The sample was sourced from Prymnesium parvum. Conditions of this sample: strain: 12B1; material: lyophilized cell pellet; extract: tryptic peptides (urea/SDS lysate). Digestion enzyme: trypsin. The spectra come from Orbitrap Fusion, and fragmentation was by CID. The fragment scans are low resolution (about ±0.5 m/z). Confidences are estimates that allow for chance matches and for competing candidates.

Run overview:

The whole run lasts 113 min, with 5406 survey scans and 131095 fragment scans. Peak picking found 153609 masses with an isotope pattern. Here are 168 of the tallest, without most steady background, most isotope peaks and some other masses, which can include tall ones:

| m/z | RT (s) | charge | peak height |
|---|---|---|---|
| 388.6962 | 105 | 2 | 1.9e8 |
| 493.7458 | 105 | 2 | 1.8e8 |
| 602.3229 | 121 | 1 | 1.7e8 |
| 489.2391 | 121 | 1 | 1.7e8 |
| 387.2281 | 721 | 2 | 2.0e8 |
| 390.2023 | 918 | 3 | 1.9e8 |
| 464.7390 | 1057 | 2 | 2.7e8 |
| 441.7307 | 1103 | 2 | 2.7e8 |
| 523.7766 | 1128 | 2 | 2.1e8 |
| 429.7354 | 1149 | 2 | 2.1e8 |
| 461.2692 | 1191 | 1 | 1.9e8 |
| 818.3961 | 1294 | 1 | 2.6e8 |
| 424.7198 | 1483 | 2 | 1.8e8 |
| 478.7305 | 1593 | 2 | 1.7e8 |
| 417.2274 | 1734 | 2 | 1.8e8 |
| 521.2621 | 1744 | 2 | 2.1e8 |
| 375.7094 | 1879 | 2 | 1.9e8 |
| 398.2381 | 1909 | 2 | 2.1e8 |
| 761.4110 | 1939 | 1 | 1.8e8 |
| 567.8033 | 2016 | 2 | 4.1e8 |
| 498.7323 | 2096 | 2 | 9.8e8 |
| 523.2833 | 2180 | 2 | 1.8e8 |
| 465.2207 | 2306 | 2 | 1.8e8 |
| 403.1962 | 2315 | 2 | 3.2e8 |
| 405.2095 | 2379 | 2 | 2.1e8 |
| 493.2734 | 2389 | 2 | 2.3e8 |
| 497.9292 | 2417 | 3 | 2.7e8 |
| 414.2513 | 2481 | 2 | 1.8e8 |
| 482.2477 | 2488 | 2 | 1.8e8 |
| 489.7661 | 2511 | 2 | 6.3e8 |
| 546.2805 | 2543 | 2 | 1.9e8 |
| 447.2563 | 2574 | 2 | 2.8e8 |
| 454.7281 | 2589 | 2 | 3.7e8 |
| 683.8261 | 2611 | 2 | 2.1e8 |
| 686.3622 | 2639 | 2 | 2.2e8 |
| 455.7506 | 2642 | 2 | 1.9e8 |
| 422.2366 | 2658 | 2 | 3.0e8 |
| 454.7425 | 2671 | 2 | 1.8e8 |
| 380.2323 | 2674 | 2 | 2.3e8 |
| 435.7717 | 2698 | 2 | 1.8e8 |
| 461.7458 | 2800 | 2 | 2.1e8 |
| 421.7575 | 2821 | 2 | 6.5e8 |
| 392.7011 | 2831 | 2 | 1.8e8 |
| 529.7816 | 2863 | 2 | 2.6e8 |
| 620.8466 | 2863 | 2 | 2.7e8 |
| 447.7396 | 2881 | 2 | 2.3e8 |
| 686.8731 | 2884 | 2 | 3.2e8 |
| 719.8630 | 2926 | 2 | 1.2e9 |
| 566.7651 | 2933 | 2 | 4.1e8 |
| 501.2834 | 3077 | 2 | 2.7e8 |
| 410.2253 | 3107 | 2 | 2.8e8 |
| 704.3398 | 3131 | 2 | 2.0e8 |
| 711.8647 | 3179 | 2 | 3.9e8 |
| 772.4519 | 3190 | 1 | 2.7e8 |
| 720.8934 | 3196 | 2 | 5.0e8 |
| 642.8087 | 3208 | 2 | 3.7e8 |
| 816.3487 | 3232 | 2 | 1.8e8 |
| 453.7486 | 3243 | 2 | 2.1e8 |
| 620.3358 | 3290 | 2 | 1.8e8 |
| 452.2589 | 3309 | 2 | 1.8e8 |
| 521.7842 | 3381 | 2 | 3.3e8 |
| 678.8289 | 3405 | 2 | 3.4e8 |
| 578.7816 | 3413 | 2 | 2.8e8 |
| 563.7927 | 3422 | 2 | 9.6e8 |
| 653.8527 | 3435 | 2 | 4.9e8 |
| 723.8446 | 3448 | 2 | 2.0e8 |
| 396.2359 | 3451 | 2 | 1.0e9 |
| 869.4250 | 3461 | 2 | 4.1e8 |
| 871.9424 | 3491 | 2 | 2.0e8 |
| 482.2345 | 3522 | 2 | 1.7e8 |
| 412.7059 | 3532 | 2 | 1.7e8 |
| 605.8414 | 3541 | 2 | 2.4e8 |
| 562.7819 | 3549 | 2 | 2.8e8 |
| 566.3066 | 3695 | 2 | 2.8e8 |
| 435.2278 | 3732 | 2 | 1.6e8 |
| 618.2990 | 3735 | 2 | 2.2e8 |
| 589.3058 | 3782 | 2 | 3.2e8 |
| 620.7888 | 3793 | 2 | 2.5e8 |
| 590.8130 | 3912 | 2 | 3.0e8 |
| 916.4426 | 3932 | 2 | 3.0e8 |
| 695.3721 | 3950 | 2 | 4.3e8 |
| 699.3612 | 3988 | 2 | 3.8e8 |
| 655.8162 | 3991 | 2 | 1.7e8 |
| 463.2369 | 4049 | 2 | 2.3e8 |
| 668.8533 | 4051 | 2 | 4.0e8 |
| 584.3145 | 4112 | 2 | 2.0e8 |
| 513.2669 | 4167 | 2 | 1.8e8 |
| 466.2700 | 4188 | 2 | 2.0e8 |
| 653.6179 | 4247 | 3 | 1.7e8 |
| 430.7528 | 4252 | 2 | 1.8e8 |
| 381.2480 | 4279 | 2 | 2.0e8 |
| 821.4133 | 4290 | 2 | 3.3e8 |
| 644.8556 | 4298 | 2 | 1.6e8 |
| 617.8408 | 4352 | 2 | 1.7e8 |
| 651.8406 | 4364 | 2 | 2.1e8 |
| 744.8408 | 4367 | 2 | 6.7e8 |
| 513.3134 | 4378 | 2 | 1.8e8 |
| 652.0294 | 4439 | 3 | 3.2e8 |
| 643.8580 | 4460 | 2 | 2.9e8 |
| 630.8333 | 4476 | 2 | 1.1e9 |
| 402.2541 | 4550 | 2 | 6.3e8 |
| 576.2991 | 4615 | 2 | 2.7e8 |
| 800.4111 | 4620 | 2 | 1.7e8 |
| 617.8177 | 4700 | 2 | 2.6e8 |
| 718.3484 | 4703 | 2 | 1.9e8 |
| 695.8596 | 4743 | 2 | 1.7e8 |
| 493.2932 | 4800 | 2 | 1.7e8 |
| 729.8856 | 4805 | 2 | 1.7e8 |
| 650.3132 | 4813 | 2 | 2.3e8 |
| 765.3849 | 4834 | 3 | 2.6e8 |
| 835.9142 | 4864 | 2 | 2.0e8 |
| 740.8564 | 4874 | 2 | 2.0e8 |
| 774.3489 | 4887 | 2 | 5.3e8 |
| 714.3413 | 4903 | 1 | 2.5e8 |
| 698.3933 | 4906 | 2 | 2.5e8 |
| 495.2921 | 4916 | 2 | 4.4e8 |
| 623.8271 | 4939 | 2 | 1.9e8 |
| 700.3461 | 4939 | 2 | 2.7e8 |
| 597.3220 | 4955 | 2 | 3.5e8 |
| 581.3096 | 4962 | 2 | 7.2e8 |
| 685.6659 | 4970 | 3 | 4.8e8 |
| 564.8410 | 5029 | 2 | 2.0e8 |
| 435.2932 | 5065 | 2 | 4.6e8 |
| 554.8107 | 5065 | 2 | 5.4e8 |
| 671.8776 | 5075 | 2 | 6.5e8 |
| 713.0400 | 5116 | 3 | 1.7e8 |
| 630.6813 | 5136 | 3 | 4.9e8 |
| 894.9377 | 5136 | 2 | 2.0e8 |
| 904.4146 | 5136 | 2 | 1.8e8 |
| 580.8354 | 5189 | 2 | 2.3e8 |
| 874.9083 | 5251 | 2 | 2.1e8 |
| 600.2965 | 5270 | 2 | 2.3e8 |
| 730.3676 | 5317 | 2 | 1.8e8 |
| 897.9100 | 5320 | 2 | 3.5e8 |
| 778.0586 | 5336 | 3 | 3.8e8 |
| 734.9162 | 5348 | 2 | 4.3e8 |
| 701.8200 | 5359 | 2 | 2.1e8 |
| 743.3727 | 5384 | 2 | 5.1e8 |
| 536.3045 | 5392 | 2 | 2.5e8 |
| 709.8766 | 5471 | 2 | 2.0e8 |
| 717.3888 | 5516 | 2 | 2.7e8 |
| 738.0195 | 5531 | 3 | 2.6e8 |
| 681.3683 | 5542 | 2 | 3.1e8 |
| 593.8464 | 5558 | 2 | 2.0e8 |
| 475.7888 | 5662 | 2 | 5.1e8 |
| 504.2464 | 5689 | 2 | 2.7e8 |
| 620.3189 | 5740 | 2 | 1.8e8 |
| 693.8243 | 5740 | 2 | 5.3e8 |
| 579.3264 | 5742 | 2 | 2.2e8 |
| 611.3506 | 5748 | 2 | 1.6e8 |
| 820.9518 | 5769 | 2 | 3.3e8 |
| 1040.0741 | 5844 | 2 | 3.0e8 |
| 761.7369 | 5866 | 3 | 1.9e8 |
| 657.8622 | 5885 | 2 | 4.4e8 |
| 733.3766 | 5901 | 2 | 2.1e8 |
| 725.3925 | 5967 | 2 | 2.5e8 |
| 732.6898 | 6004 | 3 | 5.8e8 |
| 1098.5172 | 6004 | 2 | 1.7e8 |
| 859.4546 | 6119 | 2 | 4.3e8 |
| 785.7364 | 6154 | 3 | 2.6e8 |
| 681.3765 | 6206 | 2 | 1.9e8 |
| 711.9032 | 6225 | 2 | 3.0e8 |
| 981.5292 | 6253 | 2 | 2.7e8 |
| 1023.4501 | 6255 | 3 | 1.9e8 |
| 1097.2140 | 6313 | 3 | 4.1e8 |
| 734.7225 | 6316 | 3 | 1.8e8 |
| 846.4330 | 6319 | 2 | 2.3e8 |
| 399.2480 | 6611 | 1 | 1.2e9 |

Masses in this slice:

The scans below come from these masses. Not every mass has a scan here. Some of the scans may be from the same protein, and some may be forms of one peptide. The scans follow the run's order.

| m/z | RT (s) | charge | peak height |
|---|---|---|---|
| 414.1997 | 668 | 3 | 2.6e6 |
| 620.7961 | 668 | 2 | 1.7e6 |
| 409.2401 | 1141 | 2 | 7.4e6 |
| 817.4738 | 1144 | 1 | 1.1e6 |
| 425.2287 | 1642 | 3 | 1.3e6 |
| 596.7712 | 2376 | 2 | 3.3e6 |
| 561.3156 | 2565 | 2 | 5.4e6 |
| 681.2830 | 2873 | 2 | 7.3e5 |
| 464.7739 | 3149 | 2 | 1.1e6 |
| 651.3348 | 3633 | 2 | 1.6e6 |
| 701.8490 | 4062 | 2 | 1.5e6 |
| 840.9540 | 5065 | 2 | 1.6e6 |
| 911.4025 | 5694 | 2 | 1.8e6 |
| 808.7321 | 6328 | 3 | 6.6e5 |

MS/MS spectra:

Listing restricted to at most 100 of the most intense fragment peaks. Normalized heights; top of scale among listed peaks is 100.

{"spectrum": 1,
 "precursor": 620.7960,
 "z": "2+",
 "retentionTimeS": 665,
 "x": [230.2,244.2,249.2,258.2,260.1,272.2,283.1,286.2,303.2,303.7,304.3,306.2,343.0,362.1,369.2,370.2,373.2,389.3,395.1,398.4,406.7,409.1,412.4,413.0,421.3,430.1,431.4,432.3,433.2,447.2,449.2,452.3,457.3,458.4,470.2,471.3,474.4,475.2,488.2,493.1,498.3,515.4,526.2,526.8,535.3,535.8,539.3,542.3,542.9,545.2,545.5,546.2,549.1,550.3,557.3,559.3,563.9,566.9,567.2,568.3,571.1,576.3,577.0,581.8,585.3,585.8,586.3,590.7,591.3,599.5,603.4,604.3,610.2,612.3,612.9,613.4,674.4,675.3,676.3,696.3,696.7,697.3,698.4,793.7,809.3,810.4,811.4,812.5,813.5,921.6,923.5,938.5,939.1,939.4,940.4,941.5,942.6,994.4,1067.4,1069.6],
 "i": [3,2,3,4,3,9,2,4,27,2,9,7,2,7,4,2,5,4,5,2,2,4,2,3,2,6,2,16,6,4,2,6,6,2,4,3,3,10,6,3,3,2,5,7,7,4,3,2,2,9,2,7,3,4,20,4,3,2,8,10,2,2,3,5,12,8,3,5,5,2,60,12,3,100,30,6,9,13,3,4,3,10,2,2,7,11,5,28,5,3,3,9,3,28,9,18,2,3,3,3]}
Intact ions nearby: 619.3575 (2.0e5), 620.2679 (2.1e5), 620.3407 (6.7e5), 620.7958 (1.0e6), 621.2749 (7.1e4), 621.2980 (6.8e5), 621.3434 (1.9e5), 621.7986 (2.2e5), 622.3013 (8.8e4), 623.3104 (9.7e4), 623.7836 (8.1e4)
Ions assigned: 303.2 is y2 +QR, 432.3 is y3 +E, 674.4 is y5 +EI, 940.4 is y7 +EH, 585.3 is y9++ +TQ, 430.1 is b4, 567.2 is b5 +H, 696.3 is b6 +E, 809.3 is b7 +I, 938.5 is b8 +E, 923.5 is y7-NH3, 283.1 is b3-H2O, 550.3 is b5-NH3, 433.2 is y3 13C
Peptide: ATQEHEIEQR
Conf.: firm
Other candidates: n/a

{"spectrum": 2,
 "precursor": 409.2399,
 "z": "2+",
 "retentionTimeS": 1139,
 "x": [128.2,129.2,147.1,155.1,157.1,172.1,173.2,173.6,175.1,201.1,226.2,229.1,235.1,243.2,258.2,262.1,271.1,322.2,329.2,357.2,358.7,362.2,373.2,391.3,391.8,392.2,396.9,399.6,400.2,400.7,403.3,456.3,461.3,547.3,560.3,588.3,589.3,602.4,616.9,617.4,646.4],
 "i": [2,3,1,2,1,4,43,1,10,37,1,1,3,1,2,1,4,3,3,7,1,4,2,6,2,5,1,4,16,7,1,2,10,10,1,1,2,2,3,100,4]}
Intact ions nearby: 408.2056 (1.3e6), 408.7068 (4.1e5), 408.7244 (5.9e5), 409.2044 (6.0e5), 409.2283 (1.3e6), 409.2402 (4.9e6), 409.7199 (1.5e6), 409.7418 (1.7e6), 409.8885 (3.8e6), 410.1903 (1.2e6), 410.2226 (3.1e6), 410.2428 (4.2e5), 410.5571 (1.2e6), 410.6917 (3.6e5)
Ions assigned: 362.2 is y4, 461.3 is y5 +V, 617.4 is y7 +GV, 201.1 is b2 +TV, 357.2 is b4 +GV, 129.2 is y1-H2O, 173.2 is a2, 329.2 is a4, 400.2 is parent-H2O++
Peptide: TVGVVGTGK
Conf.: firm
Other candidates: n/a

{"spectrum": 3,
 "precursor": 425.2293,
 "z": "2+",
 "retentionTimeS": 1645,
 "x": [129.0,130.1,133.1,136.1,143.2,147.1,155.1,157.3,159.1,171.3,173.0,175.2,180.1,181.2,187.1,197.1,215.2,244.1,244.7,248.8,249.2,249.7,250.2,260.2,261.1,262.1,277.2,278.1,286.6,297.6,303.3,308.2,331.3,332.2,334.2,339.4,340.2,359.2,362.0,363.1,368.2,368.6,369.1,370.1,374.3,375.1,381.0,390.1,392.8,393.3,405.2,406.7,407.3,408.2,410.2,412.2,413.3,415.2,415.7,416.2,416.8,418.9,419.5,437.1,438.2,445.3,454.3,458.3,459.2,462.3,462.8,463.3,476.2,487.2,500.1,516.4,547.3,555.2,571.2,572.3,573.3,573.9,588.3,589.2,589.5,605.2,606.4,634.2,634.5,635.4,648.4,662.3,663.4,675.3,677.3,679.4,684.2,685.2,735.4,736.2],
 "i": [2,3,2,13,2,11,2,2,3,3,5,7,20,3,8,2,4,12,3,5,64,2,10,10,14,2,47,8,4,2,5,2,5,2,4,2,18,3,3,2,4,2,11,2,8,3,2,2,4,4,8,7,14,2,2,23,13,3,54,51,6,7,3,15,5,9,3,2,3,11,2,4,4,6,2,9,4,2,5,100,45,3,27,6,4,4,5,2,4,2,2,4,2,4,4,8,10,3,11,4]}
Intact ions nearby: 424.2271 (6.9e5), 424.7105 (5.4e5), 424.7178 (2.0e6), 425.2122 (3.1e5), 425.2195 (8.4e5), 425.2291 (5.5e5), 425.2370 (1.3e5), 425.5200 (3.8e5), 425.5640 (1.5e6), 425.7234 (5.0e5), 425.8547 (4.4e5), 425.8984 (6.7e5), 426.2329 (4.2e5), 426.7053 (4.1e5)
Ions assigned: 175.2 is y1 +R, 303.3 is y2 +Q, 374.3 is y3 +A, 445.3 is y4 +A, 516.4 is y5 +A, 679.4 is y6 +Y, 340.2 is y6++, 334.2 is b3 +GLY, 405.2 is b4 +A, 476.2 is b5 +A, 547.3 is b6 +A, 675.3 is b7 +Q, 416.2 is parent-H2O++, 136.1 is immonium Y, 375.1 is y3 13C
Peptide: GLYAAAQR
Conf.: fair
Other candidates: n/a

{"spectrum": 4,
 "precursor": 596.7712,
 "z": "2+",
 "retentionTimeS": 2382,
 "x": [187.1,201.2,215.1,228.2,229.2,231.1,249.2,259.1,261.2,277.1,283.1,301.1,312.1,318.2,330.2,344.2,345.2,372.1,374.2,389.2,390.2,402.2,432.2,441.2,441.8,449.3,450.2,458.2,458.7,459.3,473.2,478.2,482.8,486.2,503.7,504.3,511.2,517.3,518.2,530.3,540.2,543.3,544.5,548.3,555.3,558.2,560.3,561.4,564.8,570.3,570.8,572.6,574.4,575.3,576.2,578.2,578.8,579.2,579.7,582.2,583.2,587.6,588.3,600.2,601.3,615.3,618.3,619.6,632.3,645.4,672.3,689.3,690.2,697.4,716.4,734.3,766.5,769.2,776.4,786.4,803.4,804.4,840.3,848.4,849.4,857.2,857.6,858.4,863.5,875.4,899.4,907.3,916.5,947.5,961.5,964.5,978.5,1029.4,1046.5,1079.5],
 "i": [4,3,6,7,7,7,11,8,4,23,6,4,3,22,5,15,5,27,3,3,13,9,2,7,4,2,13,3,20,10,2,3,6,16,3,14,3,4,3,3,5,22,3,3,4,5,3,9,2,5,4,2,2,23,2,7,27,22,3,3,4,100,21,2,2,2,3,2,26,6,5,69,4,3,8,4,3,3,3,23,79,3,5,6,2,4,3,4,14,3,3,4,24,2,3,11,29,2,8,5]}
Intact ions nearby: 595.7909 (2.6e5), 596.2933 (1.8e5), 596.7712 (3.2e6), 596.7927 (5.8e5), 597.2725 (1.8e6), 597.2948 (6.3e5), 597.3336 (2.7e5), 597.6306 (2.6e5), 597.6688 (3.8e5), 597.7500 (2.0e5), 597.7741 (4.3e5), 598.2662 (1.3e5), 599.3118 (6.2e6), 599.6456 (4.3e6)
Ions assigned: 261.2 is y2 +NK, 318.2 is y3 +G, 478.2 is y4 +C(cam), 575.3 is y5 +P, 632.3 is y6 +G, 689.3 is y7 +G, 803.4 is y8 +N, 402.2 is y8++, 916.5 is y9 +I, 458.7 is y9++, 277.1 is b2 +EF, 390.2 is b3 +I, 504.3 is b4 +N, 561.4 is b5 +G, 618.3 is b6 +G, 875.4 is b8 +PC(cam), 301.1 is y3-NH3, 558.2 is y5-NH3, 615.3 is y6-NH3, 672.3 is y7-NH3, 786.4 is y8-NH3, 899.4 is y9-NH3, 259.1 is b2-H2O, 372.1 is b3-H2O, 486.2 is b4-H2O, 543.3 is b5-H2O, 600.2 is b6-H2O, 697.4 is b7-H2O, 1029.4 is b10-NH3, 249.2 is a2, 587.6 is parent-H2O++, 544.5 is b5-H2O 13C, 576.2 is y5 13C, 690.2 is y7 13C, 804.4 is y8 13C
Peptide: EFINGGPC(cam)GNK
Conf.: firm
Other candidates: n/a

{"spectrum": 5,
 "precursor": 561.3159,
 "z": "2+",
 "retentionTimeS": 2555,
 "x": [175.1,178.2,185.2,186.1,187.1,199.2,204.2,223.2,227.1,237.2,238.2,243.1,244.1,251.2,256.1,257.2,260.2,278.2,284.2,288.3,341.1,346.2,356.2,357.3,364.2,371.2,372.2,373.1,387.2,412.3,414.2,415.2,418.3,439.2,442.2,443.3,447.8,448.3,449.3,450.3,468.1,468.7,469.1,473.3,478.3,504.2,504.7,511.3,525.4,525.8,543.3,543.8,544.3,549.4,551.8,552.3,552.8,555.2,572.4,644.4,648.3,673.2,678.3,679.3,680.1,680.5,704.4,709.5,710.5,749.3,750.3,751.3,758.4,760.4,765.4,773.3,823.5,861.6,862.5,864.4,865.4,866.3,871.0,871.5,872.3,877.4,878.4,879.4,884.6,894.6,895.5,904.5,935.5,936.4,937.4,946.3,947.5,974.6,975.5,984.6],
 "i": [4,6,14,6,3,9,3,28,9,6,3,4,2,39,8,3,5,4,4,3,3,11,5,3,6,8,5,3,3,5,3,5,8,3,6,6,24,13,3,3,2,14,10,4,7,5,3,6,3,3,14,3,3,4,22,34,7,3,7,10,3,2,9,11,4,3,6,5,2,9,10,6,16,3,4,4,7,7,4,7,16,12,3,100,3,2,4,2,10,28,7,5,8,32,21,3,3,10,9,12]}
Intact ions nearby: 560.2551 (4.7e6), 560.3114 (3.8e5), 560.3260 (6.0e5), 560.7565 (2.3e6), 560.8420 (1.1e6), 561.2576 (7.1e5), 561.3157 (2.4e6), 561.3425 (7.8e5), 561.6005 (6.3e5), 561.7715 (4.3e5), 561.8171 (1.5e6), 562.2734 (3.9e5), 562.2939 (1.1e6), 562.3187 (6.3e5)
Ions assigned: 418.3 is y4, 644.4 is y6 +PE, 758.4 is y7 +N, 871.5 is y8 +I, 984.6 is y9 +I, 251.2 is b2 +HI, 364.2 is b3 +I, 478.3 is b4 +N, 704.4 is b6 +PE, 904.5 is b8 +SI, 346.2 is b3-H2O, 223.2 is a2, 552.3 is parent-H2O++, 872.3 is y8 13C
Peptide: HIINPESIAK
Conf.: firm
Other candidates: n/a

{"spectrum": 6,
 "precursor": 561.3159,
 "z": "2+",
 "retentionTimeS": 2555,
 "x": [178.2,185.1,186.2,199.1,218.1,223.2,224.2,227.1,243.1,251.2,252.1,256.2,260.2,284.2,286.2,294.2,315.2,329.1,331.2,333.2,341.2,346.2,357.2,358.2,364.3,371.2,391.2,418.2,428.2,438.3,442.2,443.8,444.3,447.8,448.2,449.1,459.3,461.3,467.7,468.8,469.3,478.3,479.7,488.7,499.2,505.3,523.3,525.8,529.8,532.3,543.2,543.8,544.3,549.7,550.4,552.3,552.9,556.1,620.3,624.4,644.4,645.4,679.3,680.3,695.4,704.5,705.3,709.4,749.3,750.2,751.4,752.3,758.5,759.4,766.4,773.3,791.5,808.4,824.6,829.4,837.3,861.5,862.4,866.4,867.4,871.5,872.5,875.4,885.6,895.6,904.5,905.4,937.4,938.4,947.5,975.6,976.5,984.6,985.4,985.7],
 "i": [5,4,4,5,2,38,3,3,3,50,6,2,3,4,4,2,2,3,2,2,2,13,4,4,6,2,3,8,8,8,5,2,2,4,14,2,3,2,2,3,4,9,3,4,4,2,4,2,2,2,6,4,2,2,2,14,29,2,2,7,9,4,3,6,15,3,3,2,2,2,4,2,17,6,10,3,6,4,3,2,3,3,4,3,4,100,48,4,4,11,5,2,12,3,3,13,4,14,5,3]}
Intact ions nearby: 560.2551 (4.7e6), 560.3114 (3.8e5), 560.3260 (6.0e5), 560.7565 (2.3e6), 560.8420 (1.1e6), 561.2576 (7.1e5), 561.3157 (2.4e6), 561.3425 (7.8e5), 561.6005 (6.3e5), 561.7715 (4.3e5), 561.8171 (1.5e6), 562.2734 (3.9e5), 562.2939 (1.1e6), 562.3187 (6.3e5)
Same precursor as scan 5 and at about the same time. Shared peaks include scan 5's b4, b6, b8, y4, y6, y7, y8 and y9.
Ions assigned: 218.1 is y2 +AK, 331.2 is y3 +I, 418.2 is y4 +S, 644.4 is y6 +PE, 758.5 is y7 +N, 871.5 is y8 +I, 984.6 is y9 +I, 251.2 is b2 +HI, 364.3 is b3 +I, 478.3 is b4 +N, 704.5 is b6 +PE, 791.5 is b7 +S, 904.5 is b8 +I, 975.6 is b9 +A, 346.2 is b3-H2O, 461.3 is b4-NH3, 223.2 is a2, 552.3 is parent-H2O++, 645.4 is y6 13C, 759.4 is y7 13C, 872.5 is y8 13C, 905.4 is b8 13C, 976.5 is b9 13C, 985.4 is y9 13C
Peptide: HIINPESIAK
Conf.: firm
Other candidates: n/a

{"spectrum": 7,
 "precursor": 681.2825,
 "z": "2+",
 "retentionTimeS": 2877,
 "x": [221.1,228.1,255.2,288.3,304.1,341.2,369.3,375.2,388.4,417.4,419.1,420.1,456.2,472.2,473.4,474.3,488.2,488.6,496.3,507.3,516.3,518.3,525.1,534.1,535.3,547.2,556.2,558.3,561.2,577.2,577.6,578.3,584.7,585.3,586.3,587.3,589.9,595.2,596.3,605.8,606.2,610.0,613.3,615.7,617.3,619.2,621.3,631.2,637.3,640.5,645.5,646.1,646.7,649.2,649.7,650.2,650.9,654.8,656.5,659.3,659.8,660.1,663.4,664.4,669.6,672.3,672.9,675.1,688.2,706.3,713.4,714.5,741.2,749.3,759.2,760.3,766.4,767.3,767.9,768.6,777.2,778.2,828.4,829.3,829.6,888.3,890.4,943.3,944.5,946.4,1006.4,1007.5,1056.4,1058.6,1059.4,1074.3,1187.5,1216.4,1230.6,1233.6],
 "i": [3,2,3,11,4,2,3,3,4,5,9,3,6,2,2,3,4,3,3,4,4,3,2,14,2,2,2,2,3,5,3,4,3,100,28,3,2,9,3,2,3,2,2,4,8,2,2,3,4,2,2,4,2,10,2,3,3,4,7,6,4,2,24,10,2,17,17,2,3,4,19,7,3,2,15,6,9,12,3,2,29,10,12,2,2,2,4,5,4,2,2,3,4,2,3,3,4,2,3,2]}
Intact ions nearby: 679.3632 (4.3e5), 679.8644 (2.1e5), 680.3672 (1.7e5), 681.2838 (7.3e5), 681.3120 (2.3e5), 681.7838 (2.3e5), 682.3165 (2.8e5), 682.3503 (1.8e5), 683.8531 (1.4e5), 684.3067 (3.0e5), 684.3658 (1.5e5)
Ions assigned: 288.3 is y2 +LR, 417.4 is y3 +E, 488.2 is y4 +A, 585.3 is y5 +P, 656.5 is y6 +A, 713.4 is y7 +G, 828.4 is y8 +D, 1230.6 is y12, 304.1 is b3 +MGD, 419.1 is b4 +D, 534.1 is b5 +D, 649.2 is b6 +D, 706.3 is b7 +G, 777.2 is b8 +A, 1074.3 is b11 +PAE, 1187.5 is b12 +L, 631.2 is b6-H2O, 688.2 is b7-H2O, 759.2 is b8-H2O, 1056.4 is b11-H2O, 749.3 is a8, 672.3 is parent-H2O++, 420.1 is b4 13C, 586.3 is y5 13C, 714.5 is y7 13C, 760.3 is b8-H2O 13C, 778.2 is b8 13C, 829.3 is y8 13C
Peptide: MGDDDDGAPAELR
Conf.: firm
Other candidates: n/a

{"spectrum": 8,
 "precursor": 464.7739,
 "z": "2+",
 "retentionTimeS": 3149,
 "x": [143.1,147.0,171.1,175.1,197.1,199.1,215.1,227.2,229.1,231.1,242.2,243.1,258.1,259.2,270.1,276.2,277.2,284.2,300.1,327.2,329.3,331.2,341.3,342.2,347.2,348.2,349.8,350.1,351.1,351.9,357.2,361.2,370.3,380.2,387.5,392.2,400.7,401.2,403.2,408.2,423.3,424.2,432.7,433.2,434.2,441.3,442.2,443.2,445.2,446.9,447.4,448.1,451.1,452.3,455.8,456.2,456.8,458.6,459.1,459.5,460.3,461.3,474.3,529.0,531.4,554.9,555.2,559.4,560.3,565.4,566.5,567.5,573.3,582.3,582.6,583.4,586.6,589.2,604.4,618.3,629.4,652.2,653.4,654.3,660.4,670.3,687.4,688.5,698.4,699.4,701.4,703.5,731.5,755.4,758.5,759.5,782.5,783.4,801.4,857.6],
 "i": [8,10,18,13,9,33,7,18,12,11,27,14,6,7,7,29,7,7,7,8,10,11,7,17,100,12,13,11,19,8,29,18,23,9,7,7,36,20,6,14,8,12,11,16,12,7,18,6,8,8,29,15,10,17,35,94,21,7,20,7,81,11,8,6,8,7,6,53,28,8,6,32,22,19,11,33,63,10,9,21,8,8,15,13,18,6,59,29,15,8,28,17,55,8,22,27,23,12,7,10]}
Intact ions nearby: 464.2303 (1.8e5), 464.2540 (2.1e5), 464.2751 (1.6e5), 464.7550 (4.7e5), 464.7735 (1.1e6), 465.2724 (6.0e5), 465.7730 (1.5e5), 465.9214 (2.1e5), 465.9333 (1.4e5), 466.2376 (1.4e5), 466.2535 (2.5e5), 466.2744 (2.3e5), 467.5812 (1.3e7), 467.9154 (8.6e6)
Ions assigned: 147.0 is y1 +K, 276.2 is y2 +E, 347.2 is y3 +A, 460.3 is y4 +L, 559.4 is y5 +V, 687.4 is y6 +Q, 400.7 is y7++ +L, 857.6 is y8 +G, 242.2 is b3 +AGL, 370.3 is b4 +Q, 653.4 is b7 +VLA, 782.5 is b8 +E, 258.1 is y2-H2O, 259.2 is y2-NH3, 442.2 is y4-H2O, 452.3 is b5-NH3, 565.4 is b6-NH3, 441.3 is a5, 456.2 is parent-H2O++, 443.2 is y4-H2O 13C, 461.3 is y4 13C, 688.5 is y6 13C
Peptide: AGLQVLAEK
Conf.: firm
Other candidates: n/a

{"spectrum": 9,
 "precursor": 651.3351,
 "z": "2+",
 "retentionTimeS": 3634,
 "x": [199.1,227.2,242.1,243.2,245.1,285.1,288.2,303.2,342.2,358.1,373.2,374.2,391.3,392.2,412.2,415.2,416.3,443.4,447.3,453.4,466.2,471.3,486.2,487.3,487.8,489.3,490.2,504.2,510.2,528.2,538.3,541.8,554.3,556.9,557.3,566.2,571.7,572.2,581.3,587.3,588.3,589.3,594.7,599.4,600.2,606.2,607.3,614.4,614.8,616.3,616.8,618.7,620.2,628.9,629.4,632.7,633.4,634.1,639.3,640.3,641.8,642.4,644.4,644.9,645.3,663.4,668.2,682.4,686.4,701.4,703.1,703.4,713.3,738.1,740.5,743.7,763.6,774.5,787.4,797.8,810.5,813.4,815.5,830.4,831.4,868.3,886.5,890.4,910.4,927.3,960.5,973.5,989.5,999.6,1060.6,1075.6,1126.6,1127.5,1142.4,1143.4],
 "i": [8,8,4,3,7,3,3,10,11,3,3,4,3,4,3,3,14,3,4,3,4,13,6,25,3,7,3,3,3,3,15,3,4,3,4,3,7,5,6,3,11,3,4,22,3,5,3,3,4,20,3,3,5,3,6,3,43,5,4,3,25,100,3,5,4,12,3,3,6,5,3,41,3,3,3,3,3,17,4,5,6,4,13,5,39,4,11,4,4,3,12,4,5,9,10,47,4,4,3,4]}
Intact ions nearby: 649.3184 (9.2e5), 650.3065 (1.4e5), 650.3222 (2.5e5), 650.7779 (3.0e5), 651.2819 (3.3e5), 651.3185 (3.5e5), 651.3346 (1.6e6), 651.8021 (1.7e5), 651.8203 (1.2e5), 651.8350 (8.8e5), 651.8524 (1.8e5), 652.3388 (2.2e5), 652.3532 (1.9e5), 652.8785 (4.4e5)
Ions assigned: 303.2 is y2 +QR, 416.3 is y3 +L, 487.3 is y4 +A, 616.3 is y5 +E, 703.4 is y6 +S, 774.5 is y7 +A, 831.4 is y8 +G, 960.5 is y9 +E, 1075.6 is y10 +D, 538.3 is y10++, 227.2 is b2 +LL, 342.2 is b3 +D, 471.3 is b4 +E, 528.2 is b5 +G, 599.4 is b6 +A, 815.5 is b8 +SE, 886.5 is b9 +A, 999.6 is b10 +L, 813.4 is y8-H2O, 581.3 is b6-H2O, 199.1 is a2, 443.4 is a4, 642.4 is parent-H2O++, 600.2 is b6 13C
Peptide: LLDEGASEALQR
Conf.: firm
Other candidates: n/a

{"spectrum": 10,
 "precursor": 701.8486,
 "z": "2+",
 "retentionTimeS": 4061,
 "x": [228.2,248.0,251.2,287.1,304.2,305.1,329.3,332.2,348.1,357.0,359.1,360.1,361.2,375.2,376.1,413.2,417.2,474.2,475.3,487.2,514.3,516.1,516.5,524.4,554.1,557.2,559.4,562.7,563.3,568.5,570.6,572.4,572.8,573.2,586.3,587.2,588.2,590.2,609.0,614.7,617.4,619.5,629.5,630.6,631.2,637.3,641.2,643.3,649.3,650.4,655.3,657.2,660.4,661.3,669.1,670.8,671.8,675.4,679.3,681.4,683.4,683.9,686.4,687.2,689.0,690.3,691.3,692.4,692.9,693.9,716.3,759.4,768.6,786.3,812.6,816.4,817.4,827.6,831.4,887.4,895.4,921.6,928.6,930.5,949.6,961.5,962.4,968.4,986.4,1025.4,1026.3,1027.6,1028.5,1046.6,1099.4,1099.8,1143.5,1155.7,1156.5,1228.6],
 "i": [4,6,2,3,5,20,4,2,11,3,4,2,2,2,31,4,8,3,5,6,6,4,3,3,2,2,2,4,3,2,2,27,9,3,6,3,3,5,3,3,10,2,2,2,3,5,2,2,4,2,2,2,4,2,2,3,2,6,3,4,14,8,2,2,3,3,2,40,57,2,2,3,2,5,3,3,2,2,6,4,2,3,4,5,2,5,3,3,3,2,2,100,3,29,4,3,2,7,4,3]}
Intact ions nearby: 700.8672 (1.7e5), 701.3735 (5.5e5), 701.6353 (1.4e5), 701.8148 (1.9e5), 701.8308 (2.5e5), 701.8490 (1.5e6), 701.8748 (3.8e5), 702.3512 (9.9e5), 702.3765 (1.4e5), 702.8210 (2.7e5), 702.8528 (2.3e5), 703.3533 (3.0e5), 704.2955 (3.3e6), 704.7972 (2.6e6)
Ions assigned: 304.2 is y2 +ER, 417.2 is y3 +I, 617.4 is y5 +TV, 831.4 is y7 +DV, 930.5 is y8 +V, 1027.6 is y9 +P, 1155.7 is y11 +GA, 248.0 is b2 +C(cam)S, 305.1 is b3 +G, 376.1 is b4 +A, 572.4 is b6 +PV, 786.3 is b8 +DV, 887.4 is b9 +T, 986.4 is b10 +V, 1228.6 is b12 +IE, 968.4 is b10-H2O, 348.1 is a4, 692.9 is parent-H2O++, 1028.5 is y9 13C
Peptide: C(cam)SGAPVDVTVIER
Conf.: firm
Other candidates: n/a

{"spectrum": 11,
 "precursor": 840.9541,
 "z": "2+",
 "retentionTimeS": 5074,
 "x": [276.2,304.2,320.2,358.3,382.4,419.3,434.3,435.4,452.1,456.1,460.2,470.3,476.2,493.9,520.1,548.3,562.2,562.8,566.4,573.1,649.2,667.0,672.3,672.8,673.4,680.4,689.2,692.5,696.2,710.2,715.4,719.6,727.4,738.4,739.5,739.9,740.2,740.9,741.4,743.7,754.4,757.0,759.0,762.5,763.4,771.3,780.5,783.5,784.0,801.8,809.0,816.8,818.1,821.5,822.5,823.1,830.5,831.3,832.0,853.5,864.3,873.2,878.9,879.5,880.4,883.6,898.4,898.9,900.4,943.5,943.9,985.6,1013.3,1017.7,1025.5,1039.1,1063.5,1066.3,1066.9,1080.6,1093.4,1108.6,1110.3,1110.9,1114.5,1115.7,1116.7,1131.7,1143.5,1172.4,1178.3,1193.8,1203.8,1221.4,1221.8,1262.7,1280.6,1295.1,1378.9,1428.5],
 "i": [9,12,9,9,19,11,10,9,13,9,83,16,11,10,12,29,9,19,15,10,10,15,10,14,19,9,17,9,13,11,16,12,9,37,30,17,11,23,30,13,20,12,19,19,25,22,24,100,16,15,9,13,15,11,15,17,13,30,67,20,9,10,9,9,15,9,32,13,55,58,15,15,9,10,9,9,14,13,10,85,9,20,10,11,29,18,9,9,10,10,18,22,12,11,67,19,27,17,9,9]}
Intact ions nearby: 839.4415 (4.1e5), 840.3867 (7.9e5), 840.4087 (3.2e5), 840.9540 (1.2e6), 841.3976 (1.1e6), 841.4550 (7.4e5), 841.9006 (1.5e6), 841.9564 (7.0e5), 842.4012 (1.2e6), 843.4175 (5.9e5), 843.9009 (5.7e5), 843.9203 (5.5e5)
Ions assigned: 276.2 is y2 +TR, 460.2 is y4 +PS, 783.5 is y7 +PLL, 943.5 is y8 +C(cam), 1080.6 is y9 +H, 1280.6 is y11 +SL, 738.4 is b7, 898.4 is b8 +C(cam), 1108.6 is b10 +PL, 1221.8 is b11 +L, 1063.5 is y9-NH3, 470.3 is b5-H2O, 880.4 is b8-H2O, 832.0 is parent-H2O++
Peptide: SSIISLHC(cam)PLLPSTR
Conf.: firm
Other candidates: n/a

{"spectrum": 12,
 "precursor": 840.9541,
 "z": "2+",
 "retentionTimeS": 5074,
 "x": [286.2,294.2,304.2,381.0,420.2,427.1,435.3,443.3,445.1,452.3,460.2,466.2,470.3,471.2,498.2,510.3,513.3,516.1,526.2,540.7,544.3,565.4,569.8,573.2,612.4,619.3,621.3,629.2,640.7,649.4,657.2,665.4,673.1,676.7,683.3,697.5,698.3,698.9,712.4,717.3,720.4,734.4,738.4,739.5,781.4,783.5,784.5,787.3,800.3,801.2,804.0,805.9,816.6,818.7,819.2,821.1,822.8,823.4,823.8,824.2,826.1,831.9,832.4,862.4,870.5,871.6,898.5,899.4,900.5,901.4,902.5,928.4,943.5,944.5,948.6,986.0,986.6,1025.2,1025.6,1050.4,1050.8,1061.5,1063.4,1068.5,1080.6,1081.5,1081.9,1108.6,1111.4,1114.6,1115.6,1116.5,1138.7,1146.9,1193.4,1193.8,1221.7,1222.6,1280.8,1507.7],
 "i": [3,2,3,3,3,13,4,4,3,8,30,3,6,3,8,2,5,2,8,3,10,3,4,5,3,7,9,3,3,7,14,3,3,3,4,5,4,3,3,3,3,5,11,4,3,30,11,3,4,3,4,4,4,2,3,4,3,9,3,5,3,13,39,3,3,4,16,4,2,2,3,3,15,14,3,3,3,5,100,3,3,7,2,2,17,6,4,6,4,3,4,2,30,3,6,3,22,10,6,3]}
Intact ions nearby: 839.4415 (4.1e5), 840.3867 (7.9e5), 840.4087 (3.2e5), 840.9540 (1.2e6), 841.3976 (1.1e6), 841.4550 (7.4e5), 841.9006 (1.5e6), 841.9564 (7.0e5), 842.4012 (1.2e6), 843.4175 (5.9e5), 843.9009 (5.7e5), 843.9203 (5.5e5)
Same precursor as scan 11 and at about the same time. Shared peaks include that scan's b8, b10, b11, y4, y7, y8, y9 and y11.
Ions assigned: 460.2 is y4, 783.5 is y7 +PLL, 943.5 is y8 +C(cam), 1080.6 is y9 +H, 1280.8 is y11 +SL, 697.5 is y12++ +I, 738.4 is b7, 898.5 is b8 +C(cam), 1108.6 is b10 +PL, 1221.7 is b11 +L, 443.3 is y4-NH3, 470.3 is b5-H2O, 720.4 is b7-H2O, 870.5 is a8, 832.4 is parent-H2O++, 739.5 is b7 13C, 784.5 is y7 13C, 899.4 is b8 13C, 1081.5 is y9 13C, 1222.6 is b11 13C
Peptide: SSIISLHC(cam)PLLPSTR
Conf.: firm
Other candidates: n/a

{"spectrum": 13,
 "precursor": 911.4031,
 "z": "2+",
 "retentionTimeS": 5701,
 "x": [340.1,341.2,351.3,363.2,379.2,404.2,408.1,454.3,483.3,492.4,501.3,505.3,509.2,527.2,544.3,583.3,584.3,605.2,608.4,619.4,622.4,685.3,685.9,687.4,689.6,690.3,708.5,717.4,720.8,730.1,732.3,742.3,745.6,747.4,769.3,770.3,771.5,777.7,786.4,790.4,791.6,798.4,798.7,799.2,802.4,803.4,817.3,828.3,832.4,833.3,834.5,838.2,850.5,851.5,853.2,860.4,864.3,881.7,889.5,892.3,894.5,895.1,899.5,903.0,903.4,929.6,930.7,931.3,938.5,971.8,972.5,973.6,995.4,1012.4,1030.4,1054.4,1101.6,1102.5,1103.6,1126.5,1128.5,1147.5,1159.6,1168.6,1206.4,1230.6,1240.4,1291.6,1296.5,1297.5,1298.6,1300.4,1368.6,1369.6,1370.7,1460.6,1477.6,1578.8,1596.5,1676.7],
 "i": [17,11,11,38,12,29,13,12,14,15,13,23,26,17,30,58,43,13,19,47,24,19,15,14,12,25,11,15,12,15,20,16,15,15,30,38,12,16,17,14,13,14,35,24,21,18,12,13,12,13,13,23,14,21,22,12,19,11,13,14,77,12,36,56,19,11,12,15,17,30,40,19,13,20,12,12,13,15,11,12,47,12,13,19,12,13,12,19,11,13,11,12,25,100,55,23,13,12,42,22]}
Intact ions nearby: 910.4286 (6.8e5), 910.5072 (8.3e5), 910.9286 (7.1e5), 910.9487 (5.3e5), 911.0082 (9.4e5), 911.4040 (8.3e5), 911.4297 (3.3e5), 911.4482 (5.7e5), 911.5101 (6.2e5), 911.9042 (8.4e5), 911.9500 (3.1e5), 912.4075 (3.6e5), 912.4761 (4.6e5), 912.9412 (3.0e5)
Ions assigned: -
Peptide: no peptide assigned

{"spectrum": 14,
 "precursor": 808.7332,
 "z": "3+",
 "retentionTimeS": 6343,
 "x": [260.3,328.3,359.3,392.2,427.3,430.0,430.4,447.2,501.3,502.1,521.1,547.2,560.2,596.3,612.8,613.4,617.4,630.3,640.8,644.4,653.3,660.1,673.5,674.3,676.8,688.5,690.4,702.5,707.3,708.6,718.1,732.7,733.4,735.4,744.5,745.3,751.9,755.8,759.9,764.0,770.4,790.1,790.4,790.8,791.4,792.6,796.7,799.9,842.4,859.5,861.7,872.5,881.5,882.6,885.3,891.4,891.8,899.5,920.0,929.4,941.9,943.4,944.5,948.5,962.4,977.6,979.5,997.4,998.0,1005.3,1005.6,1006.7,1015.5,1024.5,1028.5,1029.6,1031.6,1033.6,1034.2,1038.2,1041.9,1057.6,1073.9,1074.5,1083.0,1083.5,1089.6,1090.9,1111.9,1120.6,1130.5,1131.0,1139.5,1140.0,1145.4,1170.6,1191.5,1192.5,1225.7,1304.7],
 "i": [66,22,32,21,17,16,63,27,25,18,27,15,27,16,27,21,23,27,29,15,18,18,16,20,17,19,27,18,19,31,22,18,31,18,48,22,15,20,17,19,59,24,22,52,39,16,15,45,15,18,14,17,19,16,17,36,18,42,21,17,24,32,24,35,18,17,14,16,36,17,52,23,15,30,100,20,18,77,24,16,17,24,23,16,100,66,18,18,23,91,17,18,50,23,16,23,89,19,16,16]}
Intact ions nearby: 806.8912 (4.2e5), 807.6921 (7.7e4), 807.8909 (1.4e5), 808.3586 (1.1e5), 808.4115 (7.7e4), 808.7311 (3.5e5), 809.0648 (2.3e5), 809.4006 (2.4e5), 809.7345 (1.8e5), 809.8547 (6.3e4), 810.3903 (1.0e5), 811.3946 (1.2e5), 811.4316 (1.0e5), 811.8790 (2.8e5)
Ions assigned: 260.3 is y2 +IK, 359.3 is y3 +V, 430.4 is y4 +A, 501.3 is y5 +A, 630.3 is y6 +E, 744.5 is y7 +N, 891.4 is y8 +F, 948.5 is y9 +G, 1005.6 is y10 +G, 1120.6 is y11 +D, 617.4 is y12++ +L, 920.0 is y17++, 977.6 is y18++ +D, 770.4 is b7, 899.5 is b8 +E, 1028.5 is b9 +E, 1191.5 is b10 +Y, 1304.7 is b11 +L, 962.4 is b17++, 998.0 is b18++ +A, 1033.6 is b19++ +A, 1083.0 is b20++ +V, 1139.5 is b21++ +I, 613.4 is y6-NH3, 1024.5 is b19-H2O++, 745.3 is y7 13C, 1006.7 is y10 13C, 1029.6 is b9 13C, 1192.5 is b10 13C
Peptide: TLQQDALEEYLDGGFNEAAVIK
Conf.: firm
Other candidates: n/a

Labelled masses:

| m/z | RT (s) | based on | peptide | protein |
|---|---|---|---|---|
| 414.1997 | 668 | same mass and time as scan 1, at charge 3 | ATQEHEIEQR | FAD-binding domain-containing protein (A0AB34J9Z0) |
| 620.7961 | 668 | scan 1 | ATQEHEIEQR | FAD-binding domain-containing protein (A0AB34J9Z0) |
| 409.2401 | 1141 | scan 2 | TVGVVGTGK | D-lactate dehydrogenase (A0AB34IZ01) |
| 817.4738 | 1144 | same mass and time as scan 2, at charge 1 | TVGVVGTGK | D-lactate dehydrogenase (A0AB34IZ01) |
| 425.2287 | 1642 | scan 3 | GLYAAAQR (uncertain) | Transcription elongation factor spt6 (A0AB34IWD6), if the peptide is right |
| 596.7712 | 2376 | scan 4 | EFINGGPC(cam)GNK | D-lactate dehydrogenase (A0AB34IZ01) |
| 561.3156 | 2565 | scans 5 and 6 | HIINPESIAK | D-lactate dehydrogenase (A0AB34IZ01) |
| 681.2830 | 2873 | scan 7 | MGDDDDGAPAELR | Transcription elongation factor spt6 (A0AB34IWD6) |
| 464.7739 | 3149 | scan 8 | AGLQVLAEK | Transcription elongation factor spt6 (A0AB34IWD6) |
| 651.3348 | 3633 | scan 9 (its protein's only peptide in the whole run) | LLDEGASEALQR | thiamine phosphate synthase (A0AB34INX9) (rests on one peptide) |
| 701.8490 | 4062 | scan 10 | C(cam)SGAPVDVTVIER | FAD-binding domain-containing protein (A0AB34J9Z0) |
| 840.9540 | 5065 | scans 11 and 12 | SSIISLHC(cam)PLLPSTR | D-lactate dehydrogenase (A0AB34IZ01) |
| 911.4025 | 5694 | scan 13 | no label | - |
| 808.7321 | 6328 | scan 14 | TLQQDALEEYLDGGFNEAAVIK | Cytochrome c-553 (A0AB34JKX0) |

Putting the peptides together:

- Scans 1 and 10: 2 peptides of FAD-binding domain-containing protein (AB1Y20_002282, A0AB34J9Z0). These scans cover residues 155-167 and 412-421 of its 624 residues.
- Scans 2, 4, 5, 6, 11 and 12: 4 peptides of D-lactate dehydrogenase (AB1Y20_007497, A0AB34IZ01). These scans cover residues 167-175, 219-243 and 348-358 of its 363 residues.
- Scans 7 and 8: 2 peptides of Transcription elongation factor spt6 (AB1Y20_004385, A0AB34IWD6). These scans cover residues 584-592 and 631-643 of its 1832 residues. Scan 3 may belong here too.